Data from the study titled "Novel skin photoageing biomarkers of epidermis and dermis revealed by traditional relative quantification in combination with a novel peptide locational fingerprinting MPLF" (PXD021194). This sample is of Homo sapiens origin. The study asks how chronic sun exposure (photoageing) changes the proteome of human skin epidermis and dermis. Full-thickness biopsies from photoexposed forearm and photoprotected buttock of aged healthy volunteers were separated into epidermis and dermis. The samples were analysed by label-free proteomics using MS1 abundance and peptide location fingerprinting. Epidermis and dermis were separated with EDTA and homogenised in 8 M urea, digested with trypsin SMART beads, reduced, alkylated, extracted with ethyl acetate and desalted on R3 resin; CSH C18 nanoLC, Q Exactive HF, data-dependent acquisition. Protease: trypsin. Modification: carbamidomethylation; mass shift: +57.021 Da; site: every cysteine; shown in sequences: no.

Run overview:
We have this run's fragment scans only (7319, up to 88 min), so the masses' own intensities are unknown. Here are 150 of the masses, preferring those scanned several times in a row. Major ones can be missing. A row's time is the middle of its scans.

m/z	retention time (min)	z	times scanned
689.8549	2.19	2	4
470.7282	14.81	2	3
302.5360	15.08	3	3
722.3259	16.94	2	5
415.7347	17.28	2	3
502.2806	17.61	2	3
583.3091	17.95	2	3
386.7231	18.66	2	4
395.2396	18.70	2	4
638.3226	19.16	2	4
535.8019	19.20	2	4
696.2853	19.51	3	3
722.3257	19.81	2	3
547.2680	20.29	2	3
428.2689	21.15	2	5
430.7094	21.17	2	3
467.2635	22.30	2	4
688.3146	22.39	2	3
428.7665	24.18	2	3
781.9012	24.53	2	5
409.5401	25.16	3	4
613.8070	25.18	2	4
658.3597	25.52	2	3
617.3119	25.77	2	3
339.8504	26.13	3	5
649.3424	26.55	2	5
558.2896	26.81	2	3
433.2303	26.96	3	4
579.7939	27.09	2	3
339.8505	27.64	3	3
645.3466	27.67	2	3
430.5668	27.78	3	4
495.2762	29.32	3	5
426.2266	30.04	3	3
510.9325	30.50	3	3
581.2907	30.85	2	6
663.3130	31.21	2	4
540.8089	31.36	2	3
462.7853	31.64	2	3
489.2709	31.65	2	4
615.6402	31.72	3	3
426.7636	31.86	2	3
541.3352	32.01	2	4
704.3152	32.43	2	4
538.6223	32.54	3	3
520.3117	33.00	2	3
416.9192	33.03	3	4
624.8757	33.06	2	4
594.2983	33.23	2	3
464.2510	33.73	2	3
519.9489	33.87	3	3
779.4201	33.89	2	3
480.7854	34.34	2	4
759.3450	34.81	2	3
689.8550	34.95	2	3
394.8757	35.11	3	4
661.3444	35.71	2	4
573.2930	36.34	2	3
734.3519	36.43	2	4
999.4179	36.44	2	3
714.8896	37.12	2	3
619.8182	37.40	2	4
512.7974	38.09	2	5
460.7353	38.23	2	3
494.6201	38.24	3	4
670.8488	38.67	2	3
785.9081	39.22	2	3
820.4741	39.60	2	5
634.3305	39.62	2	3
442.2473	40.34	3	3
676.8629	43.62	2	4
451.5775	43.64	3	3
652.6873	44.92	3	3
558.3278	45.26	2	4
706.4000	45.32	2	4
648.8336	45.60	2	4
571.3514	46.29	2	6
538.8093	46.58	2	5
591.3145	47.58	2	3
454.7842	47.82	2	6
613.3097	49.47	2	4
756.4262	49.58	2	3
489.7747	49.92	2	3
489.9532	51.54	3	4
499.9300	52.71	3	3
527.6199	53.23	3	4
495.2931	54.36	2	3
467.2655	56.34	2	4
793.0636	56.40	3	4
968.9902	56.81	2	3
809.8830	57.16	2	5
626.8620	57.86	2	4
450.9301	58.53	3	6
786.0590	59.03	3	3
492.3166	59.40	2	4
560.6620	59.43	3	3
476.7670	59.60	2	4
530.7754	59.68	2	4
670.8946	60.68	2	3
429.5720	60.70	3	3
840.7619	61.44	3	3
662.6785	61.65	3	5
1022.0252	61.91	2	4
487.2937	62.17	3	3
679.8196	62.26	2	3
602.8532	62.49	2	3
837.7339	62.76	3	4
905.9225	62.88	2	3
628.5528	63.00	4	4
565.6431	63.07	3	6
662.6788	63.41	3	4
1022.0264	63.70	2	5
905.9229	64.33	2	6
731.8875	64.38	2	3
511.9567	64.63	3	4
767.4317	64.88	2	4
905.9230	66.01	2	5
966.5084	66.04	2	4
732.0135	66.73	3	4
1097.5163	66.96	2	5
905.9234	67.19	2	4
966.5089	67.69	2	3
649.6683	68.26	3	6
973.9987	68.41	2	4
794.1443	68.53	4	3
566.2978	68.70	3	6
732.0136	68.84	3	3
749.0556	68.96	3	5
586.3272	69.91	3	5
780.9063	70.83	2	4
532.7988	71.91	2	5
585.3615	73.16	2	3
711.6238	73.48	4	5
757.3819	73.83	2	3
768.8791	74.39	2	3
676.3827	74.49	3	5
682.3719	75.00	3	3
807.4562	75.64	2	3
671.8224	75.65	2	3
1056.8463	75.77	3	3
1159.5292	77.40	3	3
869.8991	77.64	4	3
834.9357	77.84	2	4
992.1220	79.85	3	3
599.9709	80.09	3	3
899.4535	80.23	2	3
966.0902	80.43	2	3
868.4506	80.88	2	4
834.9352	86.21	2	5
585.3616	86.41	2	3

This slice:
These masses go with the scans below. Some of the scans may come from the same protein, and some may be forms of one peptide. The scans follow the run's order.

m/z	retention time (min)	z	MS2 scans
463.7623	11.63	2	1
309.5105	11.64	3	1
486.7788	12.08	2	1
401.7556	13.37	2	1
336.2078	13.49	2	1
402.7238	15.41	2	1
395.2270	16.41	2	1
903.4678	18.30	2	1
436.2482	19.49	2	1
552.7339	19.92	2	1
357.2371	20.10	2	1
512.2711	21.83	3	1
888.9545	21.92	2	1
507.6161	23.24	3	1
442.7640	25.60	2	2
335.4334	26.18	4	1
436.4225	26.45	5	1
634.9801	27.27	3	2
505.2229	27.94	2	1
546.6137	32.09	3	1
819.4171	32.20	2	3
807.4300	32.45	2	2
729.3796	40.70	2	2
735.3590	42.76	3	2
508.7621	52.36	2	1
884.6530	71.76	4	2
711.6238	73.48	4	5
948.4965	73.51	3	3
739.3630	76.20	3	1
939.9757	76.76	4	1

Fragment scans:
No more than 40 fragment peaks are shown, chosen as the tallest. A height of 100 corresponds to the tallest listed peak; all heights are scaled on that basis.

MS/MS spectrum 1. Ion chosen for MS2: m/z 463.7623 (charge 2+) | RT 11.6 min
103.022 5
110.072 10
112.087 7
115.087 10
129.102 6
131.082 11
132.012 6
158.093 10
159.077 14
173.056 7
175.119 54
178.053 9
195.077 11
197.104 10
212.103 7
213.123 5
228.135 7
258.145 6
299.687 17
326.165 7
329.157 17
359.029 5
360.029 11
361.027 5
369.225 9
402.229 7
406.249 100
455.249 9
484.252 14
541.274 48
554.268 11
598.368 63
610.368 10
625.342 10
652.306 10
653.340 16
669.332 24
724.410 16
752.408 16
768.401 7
Top candidate: DGRPQVVR (very high, 99%)
Labelled peaks:
m/z 406.249: y7(2+)
m/z 598.368: y5
m/z 175.119: y1
m/z 299.687: y5(2+)
m/z 329.157: b3
m/z 653.340: b6
m/z 724.410: a7
m/z 752.408: b7
m/z 554.268: b5
m/z 625.342: a6
m/z 158.093: y1-NH3
m/z 455.249: parent-NH3(2+)
m/z 369.225: y6-NH3(2+)
m/z 112.087: Imm-R-NH3
m/z 173.056: b2
m/z 228.135: internal QV

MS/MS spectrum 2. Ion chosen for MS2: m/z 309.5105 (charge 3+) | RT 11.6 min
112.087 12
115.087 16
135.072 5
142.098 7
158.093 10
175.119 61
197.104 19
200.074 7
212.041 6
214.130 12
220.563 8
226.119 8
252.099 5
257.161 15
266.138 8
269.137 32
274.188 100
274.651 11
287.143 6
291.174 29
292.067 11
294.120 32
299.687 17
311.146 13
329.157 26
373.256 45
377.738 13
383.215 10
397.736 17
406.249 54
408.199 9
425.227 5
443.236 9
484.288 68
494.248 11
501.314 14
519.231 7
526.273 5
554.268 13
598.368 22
The same neutral mass as scan 1, in a different charge state and at about the same time. Recurring here: that scan's b3, b5, y1, y5, y5(2+) and y7(2+).
Top candidate: DGRPQVVR (very high, 99%)
Labelled peaks:
m/z 274.188: y2
m/z 484.288: y4-NH3
m/z 175.119: y1
m/z 406.249: y7(2+)
m/z 373.256: y3
m/z 291.174: y5-NH3(2+)
m/z 329.157: b3
m/z 598.368: y5
m/z 397.736: y7-NH3(2+)
m/z 299.687: y5(2+)
m/z 257.161: y2-NH3
m/z 501.314: y4
m/z 377.738: y6(2+)
m/z 311.146: b3-H2O
m/z 554.268: b5
m/z 112.087: Imm-R-NH3
m/z 214.130: internal GR
m/z 158.093: y1-NH3
m/z 408.199: b4-H2O
m/z 226.119: internal PQ
m/z 526.273: a5

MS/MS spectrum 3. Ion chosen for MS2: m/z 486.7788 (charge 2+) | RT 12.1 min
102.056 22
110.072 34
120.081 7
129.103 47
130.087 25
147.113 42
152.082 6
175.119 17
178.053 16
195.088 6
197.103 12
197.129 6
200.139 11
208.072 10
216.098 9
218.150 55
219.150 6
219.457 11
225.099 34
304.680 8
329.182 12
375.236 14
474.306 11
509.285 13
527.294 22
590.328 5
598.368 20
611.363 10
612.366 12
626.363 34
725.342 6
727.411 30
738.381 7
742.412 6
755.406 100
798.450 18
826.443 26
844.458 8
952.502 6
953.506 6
Top candidate: RSPVSVEAK (very high, 99%)
Labelled peaks:
m/z 755.406: b7
m/z 218.150: y2
m/z 129.103: y1-H2O
m/z 147.113: y1
m/z 626.363: b6
m/z 727.411: a7
m/z 826.443: b8
m/z 130.087: y1-NH3
m/z 102.056: Imm-E
m/z 527.294: b5
m/z 598.368: a6
m/z 798.450: a8
m/z 509.285: b5-H2O
m/z 329.182: y3-H2O
m/z 200.139: y2-H2O
m/z 304.680: b6-H2O(2+)
m/z 738.381: b7-NH3
m/z 197.129: internal PV

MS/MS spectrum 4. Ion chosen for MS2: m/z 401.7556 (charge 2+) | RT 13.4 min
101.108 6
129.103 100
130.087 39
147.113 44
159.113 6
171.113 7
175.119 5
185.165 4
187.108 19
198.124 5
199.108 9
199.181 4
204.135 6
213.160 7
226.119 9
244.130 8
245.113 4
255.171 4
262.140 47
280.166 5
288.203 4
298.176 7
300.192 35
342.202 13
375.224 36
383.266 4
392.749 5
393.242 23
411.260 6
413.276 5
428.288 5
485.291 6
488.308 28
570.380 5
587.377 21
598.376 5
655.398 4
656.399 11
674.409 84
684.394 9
Top candidate: KSVLLDK (very high, 99%)
Labelled peaks:
m/z 129.103: y1-H2O
m/z 674.409: y6
m/z 262.140: y2
m/z 147.113: y1
m/z 130.087: y1-NH3
m/z 375.224: y3
m/z 300.192: internal SVL
m/z 488.308: y4
m/z 393.242: parent-NH3(2+)
m/z 587.377: y5
m/z 187.108: internal SV
m/z 342.202: internal LLD
m/z 656.399: b6
m/z 199.108: b2-NH3
m/z 244.130: y2-H2O
m/z 213.160: internal VL
m/z 298.176: b3-NH3
m/z 159.113: internal SV-CO
m/z 101.108: a1
m/z 411.260: b4-NH3
m/z 428.288: b4
m/z 392.749: parent-H2O(2+)
m/z 413.276: internal SVLL
m/z 198.124: b2-H2O
m/z 245.113: y2-NH3
m/z 185.165: internal VL-CO

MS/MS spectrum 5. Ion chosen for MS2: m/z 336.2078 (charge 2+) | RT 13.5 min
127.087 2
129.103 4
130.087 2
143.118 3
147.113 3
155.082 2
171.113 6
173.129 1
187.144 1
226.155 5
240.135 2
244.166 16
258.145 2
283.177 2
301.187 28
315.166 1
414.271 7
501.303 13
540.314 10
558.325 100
Top candidate: IGSIGPK (very high, 99%)
Labelled peaks:
m/z 558.325: y6
m/z 301.187: y3
m/z 244.166: y2
m/z 501.303: y5
m/z 540.314: y6-H2O
m/z 414.271: y4
m/z 171.113: b2
m/z 226.155: y2-H2O
m/z 129.103: y1-H2O
m/z 143.118: a2
m/z 147.113: y1
m/z 155.082: internal GP
m/z 283.177: y3-H2O
m/z 258.145: b3
m/z 127.087: internal GP-CO
m/z 240.135: b3-H2O
m/z 130.087: y1-NH3
m/z 315.166: internal GSIG

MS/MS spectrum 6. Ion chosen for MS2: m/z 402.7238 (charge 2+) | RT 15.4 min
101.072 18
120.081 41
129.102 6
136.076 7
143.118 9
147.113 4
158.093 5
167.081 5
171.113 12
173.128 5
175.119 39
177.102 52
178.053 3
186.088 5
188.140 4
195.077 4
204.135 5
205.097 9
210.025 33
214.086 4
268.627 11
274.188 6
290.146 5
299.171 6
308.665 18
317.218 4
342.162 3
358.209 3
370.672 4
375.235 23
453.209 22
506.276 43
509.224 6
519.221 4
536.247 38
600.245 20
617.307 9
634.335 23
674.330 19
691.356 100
Top candidate: LGQMTVR (very high, 99%)
Labelled peaks:
m/z 691.356: y6
m/z 506.276: y4
m/z 175.119: y1
m/z 634.335: y5
m/z 375.235: y3
m/z 674.330: y6-NH3
m/z 101.072: Imm-Q
m/z 308.665: y5-H2O(2+)
m/z 171.113: b2
m/z 617.307: y5-NH3
m/z 143.118: a2
m/z 274.188: y2
m/z 299.171: b3
m/z 186.088: internal GQ
m/z 158.093: y1-NH3
m/z 358.209: y3-NH3

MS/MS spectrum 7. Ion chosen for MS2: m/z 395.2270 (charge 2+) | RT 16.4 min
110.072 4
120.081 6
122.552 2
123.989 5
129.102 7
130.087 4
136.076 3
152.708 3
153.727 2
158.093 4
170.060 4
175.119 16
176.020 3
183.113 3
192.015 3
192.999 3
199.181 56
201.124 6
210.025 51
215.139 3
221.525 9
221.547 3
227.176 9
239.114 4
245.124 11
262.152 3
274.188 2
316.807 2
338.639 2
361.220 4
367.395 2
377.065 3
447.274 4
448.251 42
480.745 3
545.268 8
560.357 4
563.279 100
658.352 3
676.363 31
Top candidate: LLDSVSR (very high, 99%)
Labelled peaks:
m/z 563.279: y5
m/z 199.181: a2
m/z 448.251: y4
m/z 676.363: y6
m/z 175.119: y1
m/z 245.124: y2-NH3
m/z 227.176: b2
m/z 545.268: y5-H2O
m/z 361.220: y3
m/z 158.093: y1-NH3
m/z 262.152: y2
m/z 658.352: y6-H2O

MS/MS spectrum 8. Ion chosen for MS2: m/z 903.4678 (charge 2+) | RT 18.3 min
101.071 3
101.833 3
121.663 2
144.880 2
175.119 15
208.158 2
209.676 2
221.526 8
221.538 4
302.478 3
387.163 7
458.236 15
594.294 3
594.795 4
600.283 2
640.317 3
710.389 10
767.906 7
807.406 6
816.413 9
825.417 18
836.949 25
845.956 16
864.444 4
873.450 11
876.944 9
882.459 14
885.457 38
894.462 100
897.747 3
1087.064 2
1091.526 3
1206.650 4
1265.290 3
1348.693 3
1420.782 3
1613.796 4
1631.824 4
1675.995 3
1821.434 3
Top candidate: DRDGRPQVVPVEGPER (high, 90%)
Labelled peaks:
m/z 894.462: parent-H2O(2+)
m/z 836.949: y15-H2O(2+)
m/z 845.956: y15(2+)
m/z 175.119: y1
m/z 458.236: y4
m/z 882.459: y8
m/z 710.389: y13(2+)
m/z 816.413: b15(2+)
m/z 767.906: y14(2+)
m/z 387.163: b3
m/z 807.406: b15-H2O(2+)
m/z 1206.650: y11
m/z 1613.796: b15-H2O
m/z 1631.824: b15
m/z 1348.693: b12
m/z 101.071: Imm-Q
m/z 600.283: b5

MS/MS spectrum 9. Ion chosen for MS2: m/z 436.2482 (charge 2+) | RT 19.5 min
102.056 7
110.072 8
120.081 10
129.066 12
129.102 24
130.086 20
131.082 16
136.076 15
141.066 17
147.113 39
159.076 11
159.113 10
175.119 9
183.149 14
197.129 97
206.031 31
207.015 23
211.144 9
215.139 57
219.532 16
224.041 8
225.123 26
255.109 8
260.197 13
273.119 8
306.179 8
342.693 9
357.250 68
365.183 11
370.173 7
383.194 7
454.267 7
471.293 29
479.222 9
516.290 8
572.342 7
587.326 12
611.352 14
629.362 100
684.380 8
Top candidate: ELGTNPLK (very high, 99%)
Labelled peaks:
m/z 629.362: y6
m/z 357.250: y3
m/z 215.139: a2
m/z 147.113: y1
m/z 471.293: y4
m/z 225.123: b2-H2O
m/z 129.102: y1-H2O
m/z 130.086: y1-NH3
m/z 141.066: internal GT-H2O
m/z 131.082: internal GT-CO
m/z 183.149: internal PL-CO
m/z 611.352: y6-H2O
m/z 260.197: y2
m/z 159.076: internal GT
m/z 211.144: internal PL
m/z 273.119: internal GTN
m/z 306.179: y6-H2O(2+)
m/z 255.109: internal GTN-H2O
m/z 102.056: a1
m/z 454.267: y4-NH3
m/z 572.342: y5
m/z 370.173: internal GTNP
m/z 383.194: b4-H2O

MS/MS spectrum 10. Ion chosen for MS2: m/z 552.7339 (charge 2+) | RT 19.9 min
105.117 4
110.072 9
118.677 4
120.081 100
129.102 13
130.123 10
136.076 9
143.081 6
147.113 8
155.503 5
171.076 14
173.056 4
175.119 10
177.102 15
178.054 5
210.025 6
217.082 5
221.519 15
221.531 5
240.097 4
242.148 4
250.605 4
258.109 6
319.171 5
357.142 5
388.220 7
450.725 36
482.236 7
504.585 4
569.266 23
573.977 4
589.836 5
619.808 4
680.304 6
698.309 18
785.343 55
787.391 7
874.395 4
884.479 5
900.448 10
Top candidate: DGFSESYGSR (very high, 99%)
Labelled peaks:
m/z 120.081: Imm-F
m/z 785.343: y7
m/z 569.266: y5
m/z 698.309: y6
m/z 175.119: y1
m/z 136.076: Imm-Y
m/z 482.236: y4
m/z 680.304: y6-H2O
m/z 319.171: y3
m/z 217.082: internal SE
m/z 173.056: b2

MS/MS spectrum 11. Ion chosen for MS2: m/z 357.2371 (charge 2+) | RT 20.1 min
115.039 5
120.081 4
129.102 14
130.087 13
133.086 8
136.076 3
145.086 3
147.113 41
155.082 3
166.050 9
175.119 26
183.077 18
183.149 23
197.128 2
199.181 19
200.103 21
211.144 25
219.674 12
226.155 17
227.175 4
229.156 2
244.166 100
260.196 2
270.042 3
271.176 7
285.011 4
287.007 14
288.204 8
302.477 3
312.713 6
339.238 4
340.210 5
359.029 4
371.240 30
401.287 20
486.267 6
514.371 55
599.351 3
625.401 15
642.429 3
Top candidate: AAGLLLR (very low, 30%); alternatively AAGILLR (very low, 30%); alternatively AAGLLIR (very low, 30%)
The I/L forms fit the peaks equally well.
Labelled peaks for the first candidate:
m/z 514.371: y4
m/z 175.119: y1
m/z 200.103: b3
m/z 401.287: y3
m/z 625.401: y6-NH3
m/z 288.204: y2
m/z 271.176: y2-NH3
m/z 642.429: y6

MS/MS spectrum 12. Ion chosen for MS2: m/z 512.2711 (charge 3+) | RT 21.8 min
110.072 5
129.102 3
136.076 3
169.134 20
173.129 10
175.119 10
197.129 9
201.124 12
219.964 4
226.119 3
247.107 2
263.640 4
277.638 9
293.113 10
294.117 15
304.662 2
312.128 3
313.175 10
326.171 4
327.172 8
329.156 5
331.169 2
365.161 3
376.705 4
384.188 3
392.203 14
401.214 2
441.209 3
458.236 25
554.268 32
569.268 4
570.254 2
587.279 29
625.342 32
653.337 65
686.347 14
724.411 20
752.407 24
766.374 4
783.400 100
Compared with scan 8, the neutral mass is about 271.13 Da lighter. Recurring here: that scan's y1 and y4. Shifted by that mass: scan 8's b5 to 329.156 (b3 here).
Top candidate: DGRPQVVPVEGPER (very high, 99%)
Labelled peaks:
m/z 783.400: y7
m/z 653.337: b6
m/z 554.268: b5
m/z 625.342: a6
m/z 587.279: y5
m/z 458.236: y4
m/z 752.407: b7
m/z 169.134: internal VP-CO
m/z 724.411: a7
m/z 686.347: y6
m/z 392.203: y7(2+)
m/z 175.119: y1
m/z 277.638: b5(2+)
m/z 197.129: internal VP
m/z 327.172: b6(2+)
m/z 329.156: b3
m/z 569.268: y5-H2O
m/z 766.374: y7-NH3
m/z 376.705: b7(2+)
m/z 326.171: internal PVE
m/z 226.119: internal PQ
m/z 441.209: y4-NH3
m/z 312.128: b3-NH3
m/z 384.188: y3-NH3
m/z 401.214: y3
m/z 570.254: y5-NH3

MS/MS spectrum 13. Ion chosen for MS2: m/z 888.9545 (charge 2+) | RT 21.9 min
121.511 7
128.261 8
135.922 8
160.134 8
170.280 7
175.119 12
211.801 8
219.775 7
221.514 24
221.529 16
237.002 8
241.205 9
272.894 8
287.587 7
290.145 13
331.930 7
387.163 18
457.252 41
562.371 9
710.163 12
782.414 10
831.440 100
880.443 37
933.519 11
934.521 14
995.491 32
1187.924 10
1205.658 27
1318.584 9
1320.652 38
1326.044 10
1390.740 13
Top candidate: DRDGQPQVVPVEGPQR (high, 90%)
Labelled peaks:
m/z 831.440: y15(2+)
m/z 457.252: y4
m/z 1320.652: b12
m/z 880.443: parent-NH3(2+)
m/z 995.491: b9
m/z 1205.658: y11
m/z 387.163: b3
m/z 1390.740: y13
m/z 175.119: y1
m/z 782.414: y7

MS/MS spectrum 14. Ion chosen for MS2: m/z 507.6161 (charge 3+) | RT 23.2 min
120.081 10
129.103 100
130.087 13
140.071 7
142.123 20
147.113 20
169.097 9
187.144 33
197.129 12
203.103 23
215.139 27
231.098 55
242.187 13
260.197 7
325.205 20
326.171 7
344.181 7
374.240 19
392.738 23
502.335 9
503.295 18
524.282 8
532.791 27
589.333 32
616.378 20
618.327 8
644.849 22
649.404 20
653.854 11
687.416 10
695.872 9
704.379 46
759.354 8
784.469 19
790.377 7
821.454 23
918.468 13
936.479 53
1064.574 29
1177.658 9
Top candidate: ITEIKDGDFKNLK (very high, 99%)
Labelled peaks:
m/z 129.103: y1-H2O
m/z 231.098: internal TE
m/z 936.479: y8
m/z 704.379: y12(2+)
m/z 187.144: a2
m/z 589.333: y10(2+)
m/z 1064.574: y9
m/z 215.139: b2
m/z 532.791: y9(2+)
m/z 203.103: internal TE-CO
m/z 821.454: y7
m/z 644.849: y11-H2O(2+)
m/z 147.113: y1
m/z 325.205: y5(2+)
m/z 649.404: y5
m/z 374.240: y3
m/z 503.295: internal FKNL
m/z 130.087: y1-NH3
m/z 242.187: y2-H2O
m/z 918.468: y8-H2O
m/z 197.129: b2-H2O
m/z 653.854: y11(2+)
m/z 120.081: Imm-F
m/z 502.335: y4
m/z 1177.658: y10
m/z 524.282: y9-NH3(2+)
m/z 344.181: b3
m/z 260.197: y2
m/z 326.171: b3-H2O

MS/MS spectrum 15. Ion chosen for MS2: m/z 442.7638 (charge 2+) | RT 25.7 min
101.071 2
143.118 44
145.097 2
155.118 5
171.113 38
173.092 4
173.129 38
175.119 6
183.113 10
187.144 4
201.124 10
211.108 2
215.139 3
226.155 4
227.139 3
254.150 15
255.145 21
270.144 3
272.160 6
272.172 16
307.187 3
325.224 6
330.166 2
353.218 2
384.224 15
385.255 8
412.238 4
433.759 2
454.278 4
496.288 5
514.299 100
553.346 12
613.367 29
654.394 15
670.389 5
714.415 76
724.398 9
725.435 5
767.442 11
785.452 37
Top candidate: ATVVEIPR (very high, 99%)
Labelled peaks:
m/z 514.299: y4
m/z 255.145: y2-NH3
m/z 272.172: y2
m/z 254.150: b3-H2O
m/z 385.255: y3
m/z 272.160: b3
m/z 175.119: y1
m/z 496.288: y4-H2O
m/z 173.092: b2
m/z 307.187: y5(2+)
m/z 433.759: parent-H2O(2+)
m/z 145.097: a2
m/z 353.218: b4-H2O

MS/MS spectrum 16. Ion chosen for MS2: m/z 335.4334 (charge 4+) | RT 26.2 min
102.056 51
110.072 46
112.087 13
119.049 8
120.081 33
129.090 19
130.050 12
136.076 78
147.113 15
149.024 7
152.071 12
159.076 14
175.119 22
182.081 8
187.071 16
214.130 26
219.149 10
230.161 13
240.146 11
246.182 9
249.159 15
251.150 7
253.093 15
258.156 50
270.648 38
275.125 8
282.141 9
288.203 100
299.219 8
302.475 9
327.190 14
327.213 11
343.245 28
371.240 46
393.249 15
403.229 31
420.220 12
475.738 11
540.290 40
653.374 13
Top candidate: RTLEGELHDLR (very high, 99%)
Labelled peaks:
m/z 288.203: y2
m/z 102.056: Imm-E
m/z 258.156: b2
m/z 371.240: b3
m/z 110.072: Imm-H
m/z 540.290: y4
m/z 270.648: y4(2+)
m/z 403.229: y3
m/z 343.245: a3
m/z 175.119: y1
m/z 187.071: internal EG
m/z 253.093: internal HD
m/z 327.190: y5(2+)
m/z 159.076: internal EG-CO
m/z 230.161: a2
m/z 653.374: y5
m/z 112.087: Imm-R-NH3
m/z 420.220: y7(2+)
m/z 240.146: b2-H2O
m/z 475.738: y8-H2O(2+)
m/z 251.150: internal LH

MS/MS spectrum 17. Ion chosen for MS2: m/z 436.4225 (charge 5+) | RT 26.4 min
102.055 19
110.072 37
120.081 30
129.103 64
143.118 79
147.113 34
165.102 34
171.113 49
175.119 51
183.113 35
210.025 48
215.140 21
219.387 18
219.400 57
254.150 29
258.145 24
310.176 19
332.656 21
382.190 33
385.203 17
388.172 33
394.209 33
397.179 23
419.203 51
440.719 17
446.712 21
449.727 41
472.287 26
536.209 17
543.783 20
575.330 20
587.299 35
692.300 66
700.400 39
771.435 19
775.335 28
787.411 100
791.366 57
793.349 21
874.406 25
Top candidate: VPGHEDGVTISGLEPDHKYK (very high, 99%)
Labelled peaks:
m/z 787.411: y6
m/z 692.300: b7
m/z 129.103: y1-H2O
m/z 791.366: b8
m/z 449.727: y7-H2O(2+)
m/z 110.072: Imm-H
m/z 587.299: y10(2+)
m/z 147.113: y1
m/z 394.209: y6(2+)
m/z 254.150: b3
m/z 874.406: b9-H2O
m/z 258.145: internal GVT
m/z 446.712: b9(2+)
m/z 543.783: y9(2+)
m/z 575.330: y4
m/z 310.176: y2
m/z 102.055: Imm-E
m/z 385.203: y6-H2O(2+)
m/z 536.209: internal PGHED

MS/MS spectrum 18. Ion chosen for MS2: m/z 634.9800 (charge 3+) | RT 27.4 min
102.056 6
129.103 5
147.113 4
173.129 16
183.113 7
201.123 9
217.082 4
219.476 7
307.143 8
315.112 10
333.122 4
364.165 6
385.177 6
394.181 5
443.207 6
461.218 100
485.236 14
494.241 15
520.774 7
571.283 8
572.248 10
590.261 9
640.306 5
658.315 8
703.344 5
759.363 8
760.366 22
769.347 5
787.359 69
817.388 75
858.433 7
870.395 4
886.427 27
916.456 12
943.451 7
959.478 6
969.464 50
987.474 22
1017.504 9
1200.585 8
Top candidate: VRGEESEVTVGGLEPGCK (very high, 99%)
Labelled peaks:
m/z 461.218: y4
m/z 817.388: y8
m/z 787.359: b7
m/z 969.464: b9-H2O
m/z 886.427: b8
m/z 760.366: y7
m/z 987.474: b9
m/z 173.129: internal VT-CO
m/z 494.241: b9(2+)
m/z 485.236: b9-H2O(2+)
m/z 916.456: y9
m/z 315.112: internal PGC
m/z 572.248: y5-H2O
m/z 201.123: internal VT
m/z 590.261: y5
m/z 1017.504: y10
m/z 307.143: y2
m/z 759.363: a7
m/z 658.315: b6
m/z 571.283: b5
m/z 1200.585: b12
m/z 858.433: a8
m/z 183.113: internal VT-H2O
m/z 102.056: Imm-E
m/z 364.165: y3
m/z 959.478: a9
m/z 385.177: b7-H2O(2+)
m/z 443.207: y4-H2O
m/z 129.103: y1-H2O
m/z 769.347: b7-H2O
m/z 640.306: b6-H2O
m/z 394.181: b7(2+)
m/z 703.344: y6
m/z 870.395: b17-NH3(2+)
m/z 217.082: internal ES
m/z 147.113: y1

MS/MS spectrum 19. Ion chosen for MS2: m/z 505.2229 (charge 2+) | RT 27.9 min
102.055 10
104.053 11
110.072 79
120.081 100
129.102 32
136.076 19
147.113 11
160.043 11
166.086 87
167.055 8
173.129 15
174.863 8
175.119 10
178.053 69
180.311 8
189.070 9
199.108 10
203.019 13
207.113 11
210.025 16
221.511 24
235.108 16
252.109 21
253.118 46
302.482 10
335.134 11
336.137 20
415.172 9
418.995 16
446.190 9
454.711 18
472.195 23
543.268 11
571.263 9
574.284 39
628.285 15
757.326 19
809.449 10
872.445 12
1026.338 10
Top candidate: HNYGVGESF (very high, 99%)
Labelled peaks:
m/z 120.081: Imm-F
m/z 166.086: y1
m/z 110.072: Imm-H
m/z 253.118: y2
m/z 472.195: b4
m/z 252.109: b2
m/z 136.076: Imm-Y
m/z 757.326: b7
m/z 235.108: y2-H2O
m/z 628.285: b6
m/z 335.134: internal NYG
m/z 543.268: a5
m/z 102.055: Imm-E
m/z 415.172: b3
m/z 571.263: b5

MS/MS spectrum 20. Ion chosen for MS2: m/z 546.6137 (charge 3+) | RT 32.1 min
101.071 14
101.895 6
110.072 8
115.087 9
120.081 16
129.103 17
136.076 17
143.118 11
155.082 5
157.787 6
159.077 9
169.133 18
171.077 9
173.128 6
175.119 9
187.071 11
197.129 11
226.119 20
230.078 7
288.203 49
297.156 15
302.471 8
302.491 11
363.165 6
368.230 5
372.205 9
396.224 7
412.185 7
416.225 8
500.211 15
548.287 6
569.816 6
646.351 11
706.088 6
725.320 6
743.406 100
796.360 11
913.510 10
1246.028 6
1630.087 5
Top candidate: DAQGQPQAVPVSGDLR (very high, 99%)
Labelled peaks:
m/z 743.406: y7
m/z 288.203: y2
m/z 226.119: internal QP
m/z 169.133: internal VP-CO
m/z 500.211: b5
m/z 297.156: internal PQA
m/z 101.071: Imm-Q
m/z 197.129: internal VP
m/z 187.071: b2
m/z 796.360: b8
m/z 646.351: y6
m/z 913.510: y9
m/z 175.119: y1
m/z 159.077: a2
m/z 372.205: y7(2+)
m/z 396.224: internal PQAV
m/z 569.816: y11(2+)
m/z 725.320: b7

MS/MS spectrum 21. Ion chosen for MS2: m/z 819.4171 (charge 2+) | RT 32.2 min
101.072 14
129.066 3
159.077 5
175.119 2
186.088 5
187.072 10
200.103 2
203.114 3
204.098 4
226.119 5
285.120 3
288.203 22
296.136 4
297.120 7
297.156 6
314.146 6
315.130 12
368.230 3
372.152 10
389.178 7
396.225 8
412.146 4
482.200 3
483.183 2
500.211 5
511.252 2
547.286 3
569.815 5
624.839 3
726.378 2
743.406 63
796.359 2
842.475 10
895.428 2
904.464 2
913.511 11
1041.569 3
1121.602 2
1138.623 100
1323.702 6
Same neutral mass as scan 20, in a different charge state and at about the same time. The peaks in common include scan 20's b2, b5, b8, y1, y2, y7, y9 and y11(2+).
Top candidate: DAQGQPQAVPVSGDLR (very high, 99%)
Labelled peaks:
m/z 1138.623: y11
m/z 743.406: y7
m/z 288.203: y2
m/z 101.072: Imm-Q
m/z 315.130: b3
m/z 913.511: y9
m/z 187.072: b2
m/z 842.475: y8
m/z 372.152: b4
m/z 396.225: internal PQAV
m/z 297.120: b3-H2O
m/z 314.146: internal QGQ
m/z 297.156: internal PQA
m/z 1323.702: y13
m/z 159.077: a2
m/z 226.119: internal QP
m/z 186.088: internal QG
m/z 569.815: y11(2+)
m/z 500.211: b5
m/z 1041.569: y10
m/z 547.286: y5
m/z 624.839: y12-H2O(2+)
m/z 482.200: b5-H2O
m/z 175.119: y1
m/z 483.183: b5-NH3
m/z 1121.602: y11-NH3
m/z 200.103: internal AQ
m/z 796.359: b8
m/z 726.378: y14(2+)
m/z 895.428: b9

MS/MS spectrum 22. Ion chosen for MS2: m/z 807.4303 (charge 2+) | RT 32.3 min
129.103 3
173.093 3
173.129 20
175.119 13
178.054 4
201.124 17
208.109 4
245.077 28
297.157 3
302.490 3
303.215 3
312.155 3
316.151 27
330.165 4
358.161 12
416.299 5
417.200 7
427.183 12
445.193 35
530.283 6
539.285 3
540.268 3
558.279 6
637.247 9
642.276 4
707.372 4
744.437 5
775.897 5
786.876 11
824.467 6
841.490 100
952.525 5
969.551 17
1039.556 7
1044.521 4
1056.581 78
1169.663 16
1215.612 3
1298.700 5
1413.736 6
Top candidate: SLDEISQPAQELKR (very high, 99%)
Labelled peaks:
m/z 841.490: y7
m/z 1056.581: y9
m/z 445.193: b4
m/z 245.077: internal DE
m/z 316.151: b3
m/z 173.129: a2
m/z 969.551: y8
m/z 201.124: b2
m/z 1169.663: y10
m/z 175.119: y1
m/z 358.161: internal LDE
m/z 427.183: b4-H2O
m/z 417.200: a4
m/z 1039.556: y9-NH3
m/z 530.283: a5
m/z 1413.736: y12
m/z 824.467: y7-NH3
m/z 558.279: b5
m/z 1298.700: y11
m/z 744.437: y6
m/z 416.299: y3
m/z 952.525: y8-NH3
m/z 707.372: y12(2+)
m/z 330.165: internal EIS
m/z 297.157: internal QPA
m/z 539.285: internal PAQEL
m/z 312.155: internal EIS-H2O
m/z 540.268: b5-H2O
m/z 303.215: y2

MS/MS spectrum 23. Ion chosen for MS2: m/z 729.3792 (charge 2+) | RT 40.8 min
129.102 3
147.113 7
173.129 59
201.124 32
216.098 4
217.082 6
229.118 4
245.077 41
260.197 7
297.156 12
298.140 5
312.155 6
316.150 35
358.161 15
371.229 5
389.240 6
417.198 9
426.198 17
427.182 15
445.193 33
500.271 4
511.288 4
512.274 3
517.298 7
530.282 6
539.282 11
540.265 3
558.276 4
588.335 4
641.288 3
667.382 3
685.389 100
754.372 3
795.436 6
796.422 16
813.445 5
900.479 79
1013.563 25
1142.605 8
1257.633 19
Against scan 22, this peptide measures about 156.10 Da lighter. The peaks in common include scan 22's b2, b3, b4 and b5. Shifted by that mass: that scan's y2 to 147.113 (y1 here), y3 to 260.197 (y2 here), y6 to 588.335 (y5 here), y7 to 685.389 (y6 here), y8 to 813.445 (y7 here).
Top candidate: SLDEISQPAQELK (very high, 99%)
Labelled peaks:
m/z 685.389: y6
m/z 900.479: y8
m/z 173.129: a2
m/z 245.077: internal DE
m/z 316.150: b3
m/z 445.193: b4
m/z 201.124: b2
m/z 1013.563: y9
m/z 1257.633: y11
m/z 426.198: internal PAQE
m/z 796.422: y7-NH3
m/z 427.182: b4-H2O
m/z 358.161: internal LDE
m/z 297.156: internal QPA
m/z 539.282: internal PAQEL
m/z 417.198: a4
m/z 1142.605: y10
m/z 517.298: y4
m/z 260.197: y2
m/z 147.113: y1
m/z 530.282: a5
m/z 389.240: y3
m/z 795.436: y7-H2O
m/z 217.082: internal DE-CO
m/z 371.229: y3-H2O
m/z 298.140: b3-H2O
m/z 813.445: y7
m/z 588.335: y5
m/z 558.276: b5
m/z 216.098: internal SQ
m/z 229.118: internal LD
m/z 500.271: y4-NH3
m/z 540.265: b5-H2O
m/z 129.102: y1-H2O
m/z 667.382: y6-H2O

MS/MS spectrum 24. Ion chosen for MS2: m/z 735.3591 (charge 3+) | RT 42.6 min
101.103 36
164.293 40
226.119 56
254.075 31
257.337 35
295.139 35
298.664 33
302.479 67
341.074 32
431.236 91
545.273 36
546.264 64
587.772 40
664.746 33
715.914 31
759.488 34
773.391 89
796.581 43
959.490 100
Top candidate: VSYQLADGGEPQSVQVDGQAR (low, 60%)
Labelled peaks:
m/z 959.490: y9
m/z 431.236: y4
m/z 773.391: y7
m/z 546.264: y5

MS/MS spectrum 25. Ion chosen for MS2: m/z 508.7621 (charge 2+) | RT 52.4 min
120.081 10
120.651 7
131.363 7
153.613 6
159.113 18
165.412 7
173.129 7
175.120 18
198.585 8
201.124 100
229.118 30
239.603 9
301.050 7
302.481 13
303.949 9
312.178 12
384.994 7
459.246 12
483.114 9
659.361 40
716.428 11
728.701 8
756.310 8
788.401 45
Top candidate: DLESLFHR (very high, 99%)
Labelled peaks:
m/z 201.124: a2
m/z 788.401: y6
m/z 659.361: y5
m/z 229.118: b2
m/z 175.120: y1
m/z 459.246: y3
m/z 312.178: y2
m/z 120.081: Imm-F

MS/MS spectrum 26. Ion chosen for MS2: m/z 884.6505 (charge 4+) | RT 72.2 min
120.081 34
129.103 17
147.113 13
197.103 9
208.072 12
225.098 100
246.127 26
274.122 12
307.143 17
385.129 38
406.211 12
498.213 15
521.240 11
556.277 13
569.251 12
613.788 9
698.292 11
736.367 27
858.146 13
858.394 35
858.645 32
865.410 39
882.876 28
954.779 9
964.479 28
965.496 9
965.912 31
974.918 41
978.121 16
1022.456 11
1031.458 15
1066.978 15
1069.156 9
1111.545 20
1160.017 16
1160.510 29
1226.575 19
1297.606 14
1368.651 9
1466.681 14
Top candidate: (ac)-MSFGASFVSFLNAMMTFEEEKM(ox)QLACDDLK (very low, 30%); alternatively (ac)-MSFGASFVSFLNAM(ox)MTFEEEKMQLACDDLK (very low, 15%); alternatively (ac)-MSFGASFVSFLNAMM(ox)TFEEEKMQLACDDLK (very low, 15%)
The fragments leave the site open.
Labelled peaks for the first candidate:
m/z 120.081: Imm-F
m/z 1160.510: y19(2+)
m/z 129.103: y1-H2O
m/z 147.113: y1

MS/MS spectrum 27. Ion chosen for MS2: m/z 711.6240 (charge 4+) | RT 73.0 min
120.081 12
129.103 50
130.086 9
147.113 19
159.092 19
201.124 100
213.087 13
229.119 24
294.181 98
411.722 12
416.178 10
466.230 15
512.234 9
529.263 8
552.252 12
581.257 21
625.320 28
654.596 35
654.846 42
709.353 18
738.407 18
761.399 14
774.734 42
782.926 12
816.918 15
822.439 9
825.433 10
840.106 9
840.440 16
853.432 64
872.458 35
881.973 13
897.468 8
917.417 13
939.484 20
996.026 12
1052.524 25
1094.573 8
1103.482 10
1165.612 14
Top candidate: DLPPDTTLLDLQNNKITEIKDGDFK (very high, 99%)
Labelled peaks:
m/z 201.124: a2
m/z 294.181: y2
m/z 853.432: b8
m/z 129.103: y1-H2O
m/z 654.846: y23(4+) 13C
m/z 654.596: y23(4+)
m/z 872.458: y23(3+)
m/z 625.320: internal PPDTTL
m/z 1052.524: y9
m/z 229.119: b2
m/z 581.257: y5
m/z 939.484: y16(2+)
m/z 147.113: y1
m/z 709.353: y6
m/z 840.440: y22(3+) 13C
m/z 466.230: y4
m/z 816.918: y14-NH3(2+)
m/z 761.399: y13(2+)
m/z 1165.612: y10
m/z 213.087: internal PD
m/z 881.973: y15(2+)
m/z 996.026: y17(2+)
m/z 411.722: y7(2+)
m/z 120.081: Imm-F
m/z 416.178: internal KDGD
m/z 825.433: y14(2+)
m/z 512.234: internal PPDTT
m/z 130.086: y1-NH3
m/z 840.106: y22(3+)
m/z 822.439: y7
m/z 1094.573: y19-NH3(2+)

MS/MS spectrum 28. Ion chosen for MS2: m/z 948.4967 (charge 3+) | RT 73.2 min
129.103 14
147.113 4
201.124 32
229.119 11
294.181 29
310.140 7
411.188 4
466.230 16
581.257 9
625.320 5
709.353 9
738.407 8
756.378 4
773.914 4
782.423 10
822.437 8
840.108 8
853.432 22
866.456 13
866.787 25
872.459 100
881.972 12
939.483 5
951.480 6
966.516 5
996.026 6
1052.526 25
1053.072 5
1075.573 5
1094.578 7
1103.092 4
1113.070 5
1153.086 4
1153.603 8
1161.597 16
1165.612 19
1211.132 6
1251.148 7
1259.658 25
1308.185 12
Same neutral mass as scan 27, at another charge and at about the same time. The peaks in common include scan 27's y7, y9, y10, y15(2+), y16(2+), y17(2+), y22(3+) and y23(3+).
Top candidate: DLPPDTTLLDLQNNKITEIKDGDFK (very high, 99%)
Labelled peaks:
m/z 872.459: y23(3+)
m/z 201.124: a2
m/z 294.181: y2
m/z 1052.526: y9
m/z 1259.658: y22(2+)
m/z 853.432: b8
m/z 1165.612: y10
m/z 466.230: y4
m/z 129.103: y1-H2O
m/z 881.972: y15(2+)
m/z 1308.185: y23(2+)
m/z 229.119: b2
m/z 709.353: y6
m/z 581.257: y5
m/z 840.108: y22(3+)
m/z 822.437: y7
m/z 1251.148: y22-NH3(2+)
m/z 310.140: internal PPD
m/z 1094.578: y19-NH3(2+)
m/z 996.026: y17(2+)
m/z 1211.132: y21(2+)
m/z 951.480: y8
m/z 939.483: y16(2+)
m/z 625.320: internal PPDTTL
m/z 966.516: b9
m/z 147.113: y1
m/z 1103.092: y19(2+)
m/z 411.188: internal PPDT

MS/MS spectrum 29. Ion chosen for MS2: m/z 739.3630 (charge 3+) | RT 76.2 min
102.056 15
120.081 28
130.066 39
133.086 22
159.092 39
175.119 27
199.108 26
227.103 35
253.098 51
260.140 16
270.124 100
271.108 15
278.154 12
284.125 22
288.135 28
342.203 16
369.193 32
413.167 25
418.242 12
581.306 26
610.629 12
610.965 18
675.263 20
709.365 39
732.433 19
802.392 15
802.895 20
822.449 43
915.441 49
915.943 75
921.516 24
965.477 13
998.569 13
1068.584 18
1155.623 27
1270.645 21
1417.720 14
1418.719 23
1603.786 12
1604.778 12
Top candidate: WTVPEGEFDSFVIQYKDR (very high, 99%)
Labelled peaks:
m/z 270.124: b2-H2O
m/z 915.943: y15(2+) 13C
m/z 915.441: y15(2+)
m/z 822.449: y6
m/z 159.092: Imm-W
m/z 709.365: y5
m/z 227.103: internal PE
m/z 369.193: b3-H2O
m/z 120.081: Imm-F
m/z 288.135: b2
m/z 1155.623: y9
m/z 175.119: y1
m/z 199.108: internal PE-CO
m/z 581.306: y4
m/z 413.167: internal PEGE
m/z 921.516: y7
m/z 1418.719: y11 13C
m/z 284.125: internal PEG
m/z 1270.645: y10
m/z 802.895: y13(2+) 13C
m/z 675.263: internal PEGEFD
m/z 1068.584: y8
m/z 610.965: y15(3+) 13C
m/z 260.140: a2
m/z 802.392: y13(2+)
m/z 102.056: Imm-E
m/z 1417.720: y11
m/z 1604.778: y13 13C
m/z 418.242: y3
m/z 610.629: y15(3+)
m/z 1603.786: y13

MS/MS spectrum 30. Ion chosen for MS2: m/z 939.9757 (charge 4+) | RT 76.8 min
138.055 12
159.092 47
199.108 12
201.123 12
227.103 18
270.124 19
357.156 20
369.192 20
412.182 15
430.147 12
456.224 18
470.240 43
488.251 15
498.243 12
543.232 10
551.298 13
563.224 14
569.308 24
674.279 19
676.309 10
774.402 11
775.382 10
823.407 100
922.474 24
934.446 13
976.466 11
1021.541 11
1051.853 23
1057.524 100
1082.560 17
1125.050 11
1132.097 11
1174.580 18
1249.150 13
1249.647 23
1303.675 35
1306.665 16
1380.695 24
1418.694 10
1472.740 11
Top candidate: LSWTVPEGQFDSFVVQFKDKDGPQVVPVEGHER (high, 90%)
Labelled peaks:
m/z 1057.524: y28(3+)
m/z 823.407: y7
m/z 159.092: Imm-W
m/z 470.240: b4-H2O
m/z 1303.675: y12
m/z 922.474: y8
m/z 569.308: b5-H2O
m/z 1249.647: y22(2+) 13C
m/z 369.192: b3-H2O
m/z 674.279: internal PEGQFD
m/z 227.103: internal PE
m/z 1082.560: y19(2+)
m/z 1306.665: y23(2+)
m/z 412.182: internal PEGQ
m/z 488.251: b4
m/z 1249.150: y22(2+)
m/z 199.108: internal PE-CO
m/z 498.243: y4
m/z 201.123: b2
m/z 1472.740: y26(2+)
m/z 1021.541: y9
m/z 1132.097: y20(2+)
m/z 1418.694: y13

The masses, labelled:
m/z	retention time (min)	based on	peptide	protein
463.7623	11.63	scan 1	DGRPQVVR	TNXB
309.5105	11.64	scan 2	DGRPQVVR	TNXB
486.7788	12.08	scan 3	RSPVSVEAK	TNXB
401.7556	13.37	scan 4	KSVLLDK	COL6A3
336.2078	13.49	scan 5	IGSIGPK	COL6A3 (or a close relative)
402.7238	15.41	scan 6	LGQMTVR	TNXB
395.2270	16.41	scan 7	LLDSVSR	LAMC2
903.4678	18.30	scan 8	DRDGRPQVVPVEGPER	TNXB
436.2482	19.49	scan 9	ELGTNPLK	DCN
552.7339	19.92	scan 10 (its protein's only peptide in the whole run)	DGFSESYGSR	COL6A5 (rests on one peptide)
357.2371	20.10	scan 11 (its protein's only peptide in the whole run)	AAGLLLR (I or L uncertain)	PSMC3IP (or a close relative) (rests on one peptide)
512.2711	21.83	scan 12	DGRPQVVPVEGPER	TNXB
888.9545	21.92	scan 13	DRDGQPQVVPVEGPQR	TNXB
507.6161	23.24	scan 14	ITEIKDGDFKNLK	DCN
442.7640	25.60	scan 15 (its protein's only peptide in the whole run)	ATVVEIPR	WDR87 (rests on one peptide)
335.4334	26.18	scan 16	RTLEGELHDLR	LMNA
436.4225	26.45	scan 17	VPGHEDGVTISGLEPDHKYK	TNXB
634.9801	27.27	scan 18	VRGEESEVTVGGLEPGCK	TNXB
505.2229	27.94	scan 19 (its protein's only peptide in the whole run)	HNYGVGESF	HLA-DRB3 (or a close relative) (rests on one peptide)
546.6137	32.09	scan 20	DAQGQPQAVPVSGDLR	TNXB
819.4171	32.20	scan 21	DAQGQPQAVPVSGDLR	TNXB
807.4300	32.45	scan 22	SLDEISQPAQELKR	COL6A3
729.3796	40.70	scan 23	SLDEISQPAQELK	COL6A3
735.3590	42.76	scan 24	VSYQLADGGEPQSVQVDGQAR (uncertain)	TNXB, if the peptide is right
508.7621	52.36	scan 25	DLESLFHR	LMNB2
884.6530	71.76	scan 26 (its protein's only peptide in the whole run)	(ac)-MSFGASFVSFLNAMMTFEEEKM(ox)QLACDDLK (only a guess)	TTC39C, if the peptide is right (rests on one peptide)
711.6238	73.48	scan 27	DLPPDTTLLDLQNNKITEIKDGDFK	DCN
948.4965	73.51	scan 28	DLPPDTTLLDLQNNKITEIKDGDFK	DCN
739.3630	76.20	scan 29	WTVPEGEFDSFVIQYKDR	TNXB
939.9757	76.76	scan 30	LSWTVPEGQFDSFVVQFKDKDGPQVVPVEGHER	TNXB

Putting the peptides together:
- Scans 1, 2, 3, 6, 8, 12, 13, 17, 18, 20, 21, 29 and 30: 11 peptides of Tenascin-X (TNXB, P22105). These scans cover residues 1082-1113, 1195-1210, 1654-1662, 1692-1724, 2133-2140, 2197-2203, 2240-2259, 2998-3015 and 3298-3313 of its 4244 residues. Scan 24 may belong here too.
- Scans 4, 5, 22 and 23: 4 peptides of Collagen alpha-3(VI) chain (COL6A3, P12111). These scans cover residues 561-574, 2046-2052 and 2466-2472 of its 3177 residues. 1 of the peptides could also come from a close relative.
- Scans 9, 14, 27 and 28: 3 peptides of Decorin (DCN, P07585). These scans cover residues 78-105 and 180-187 of its 359 residues.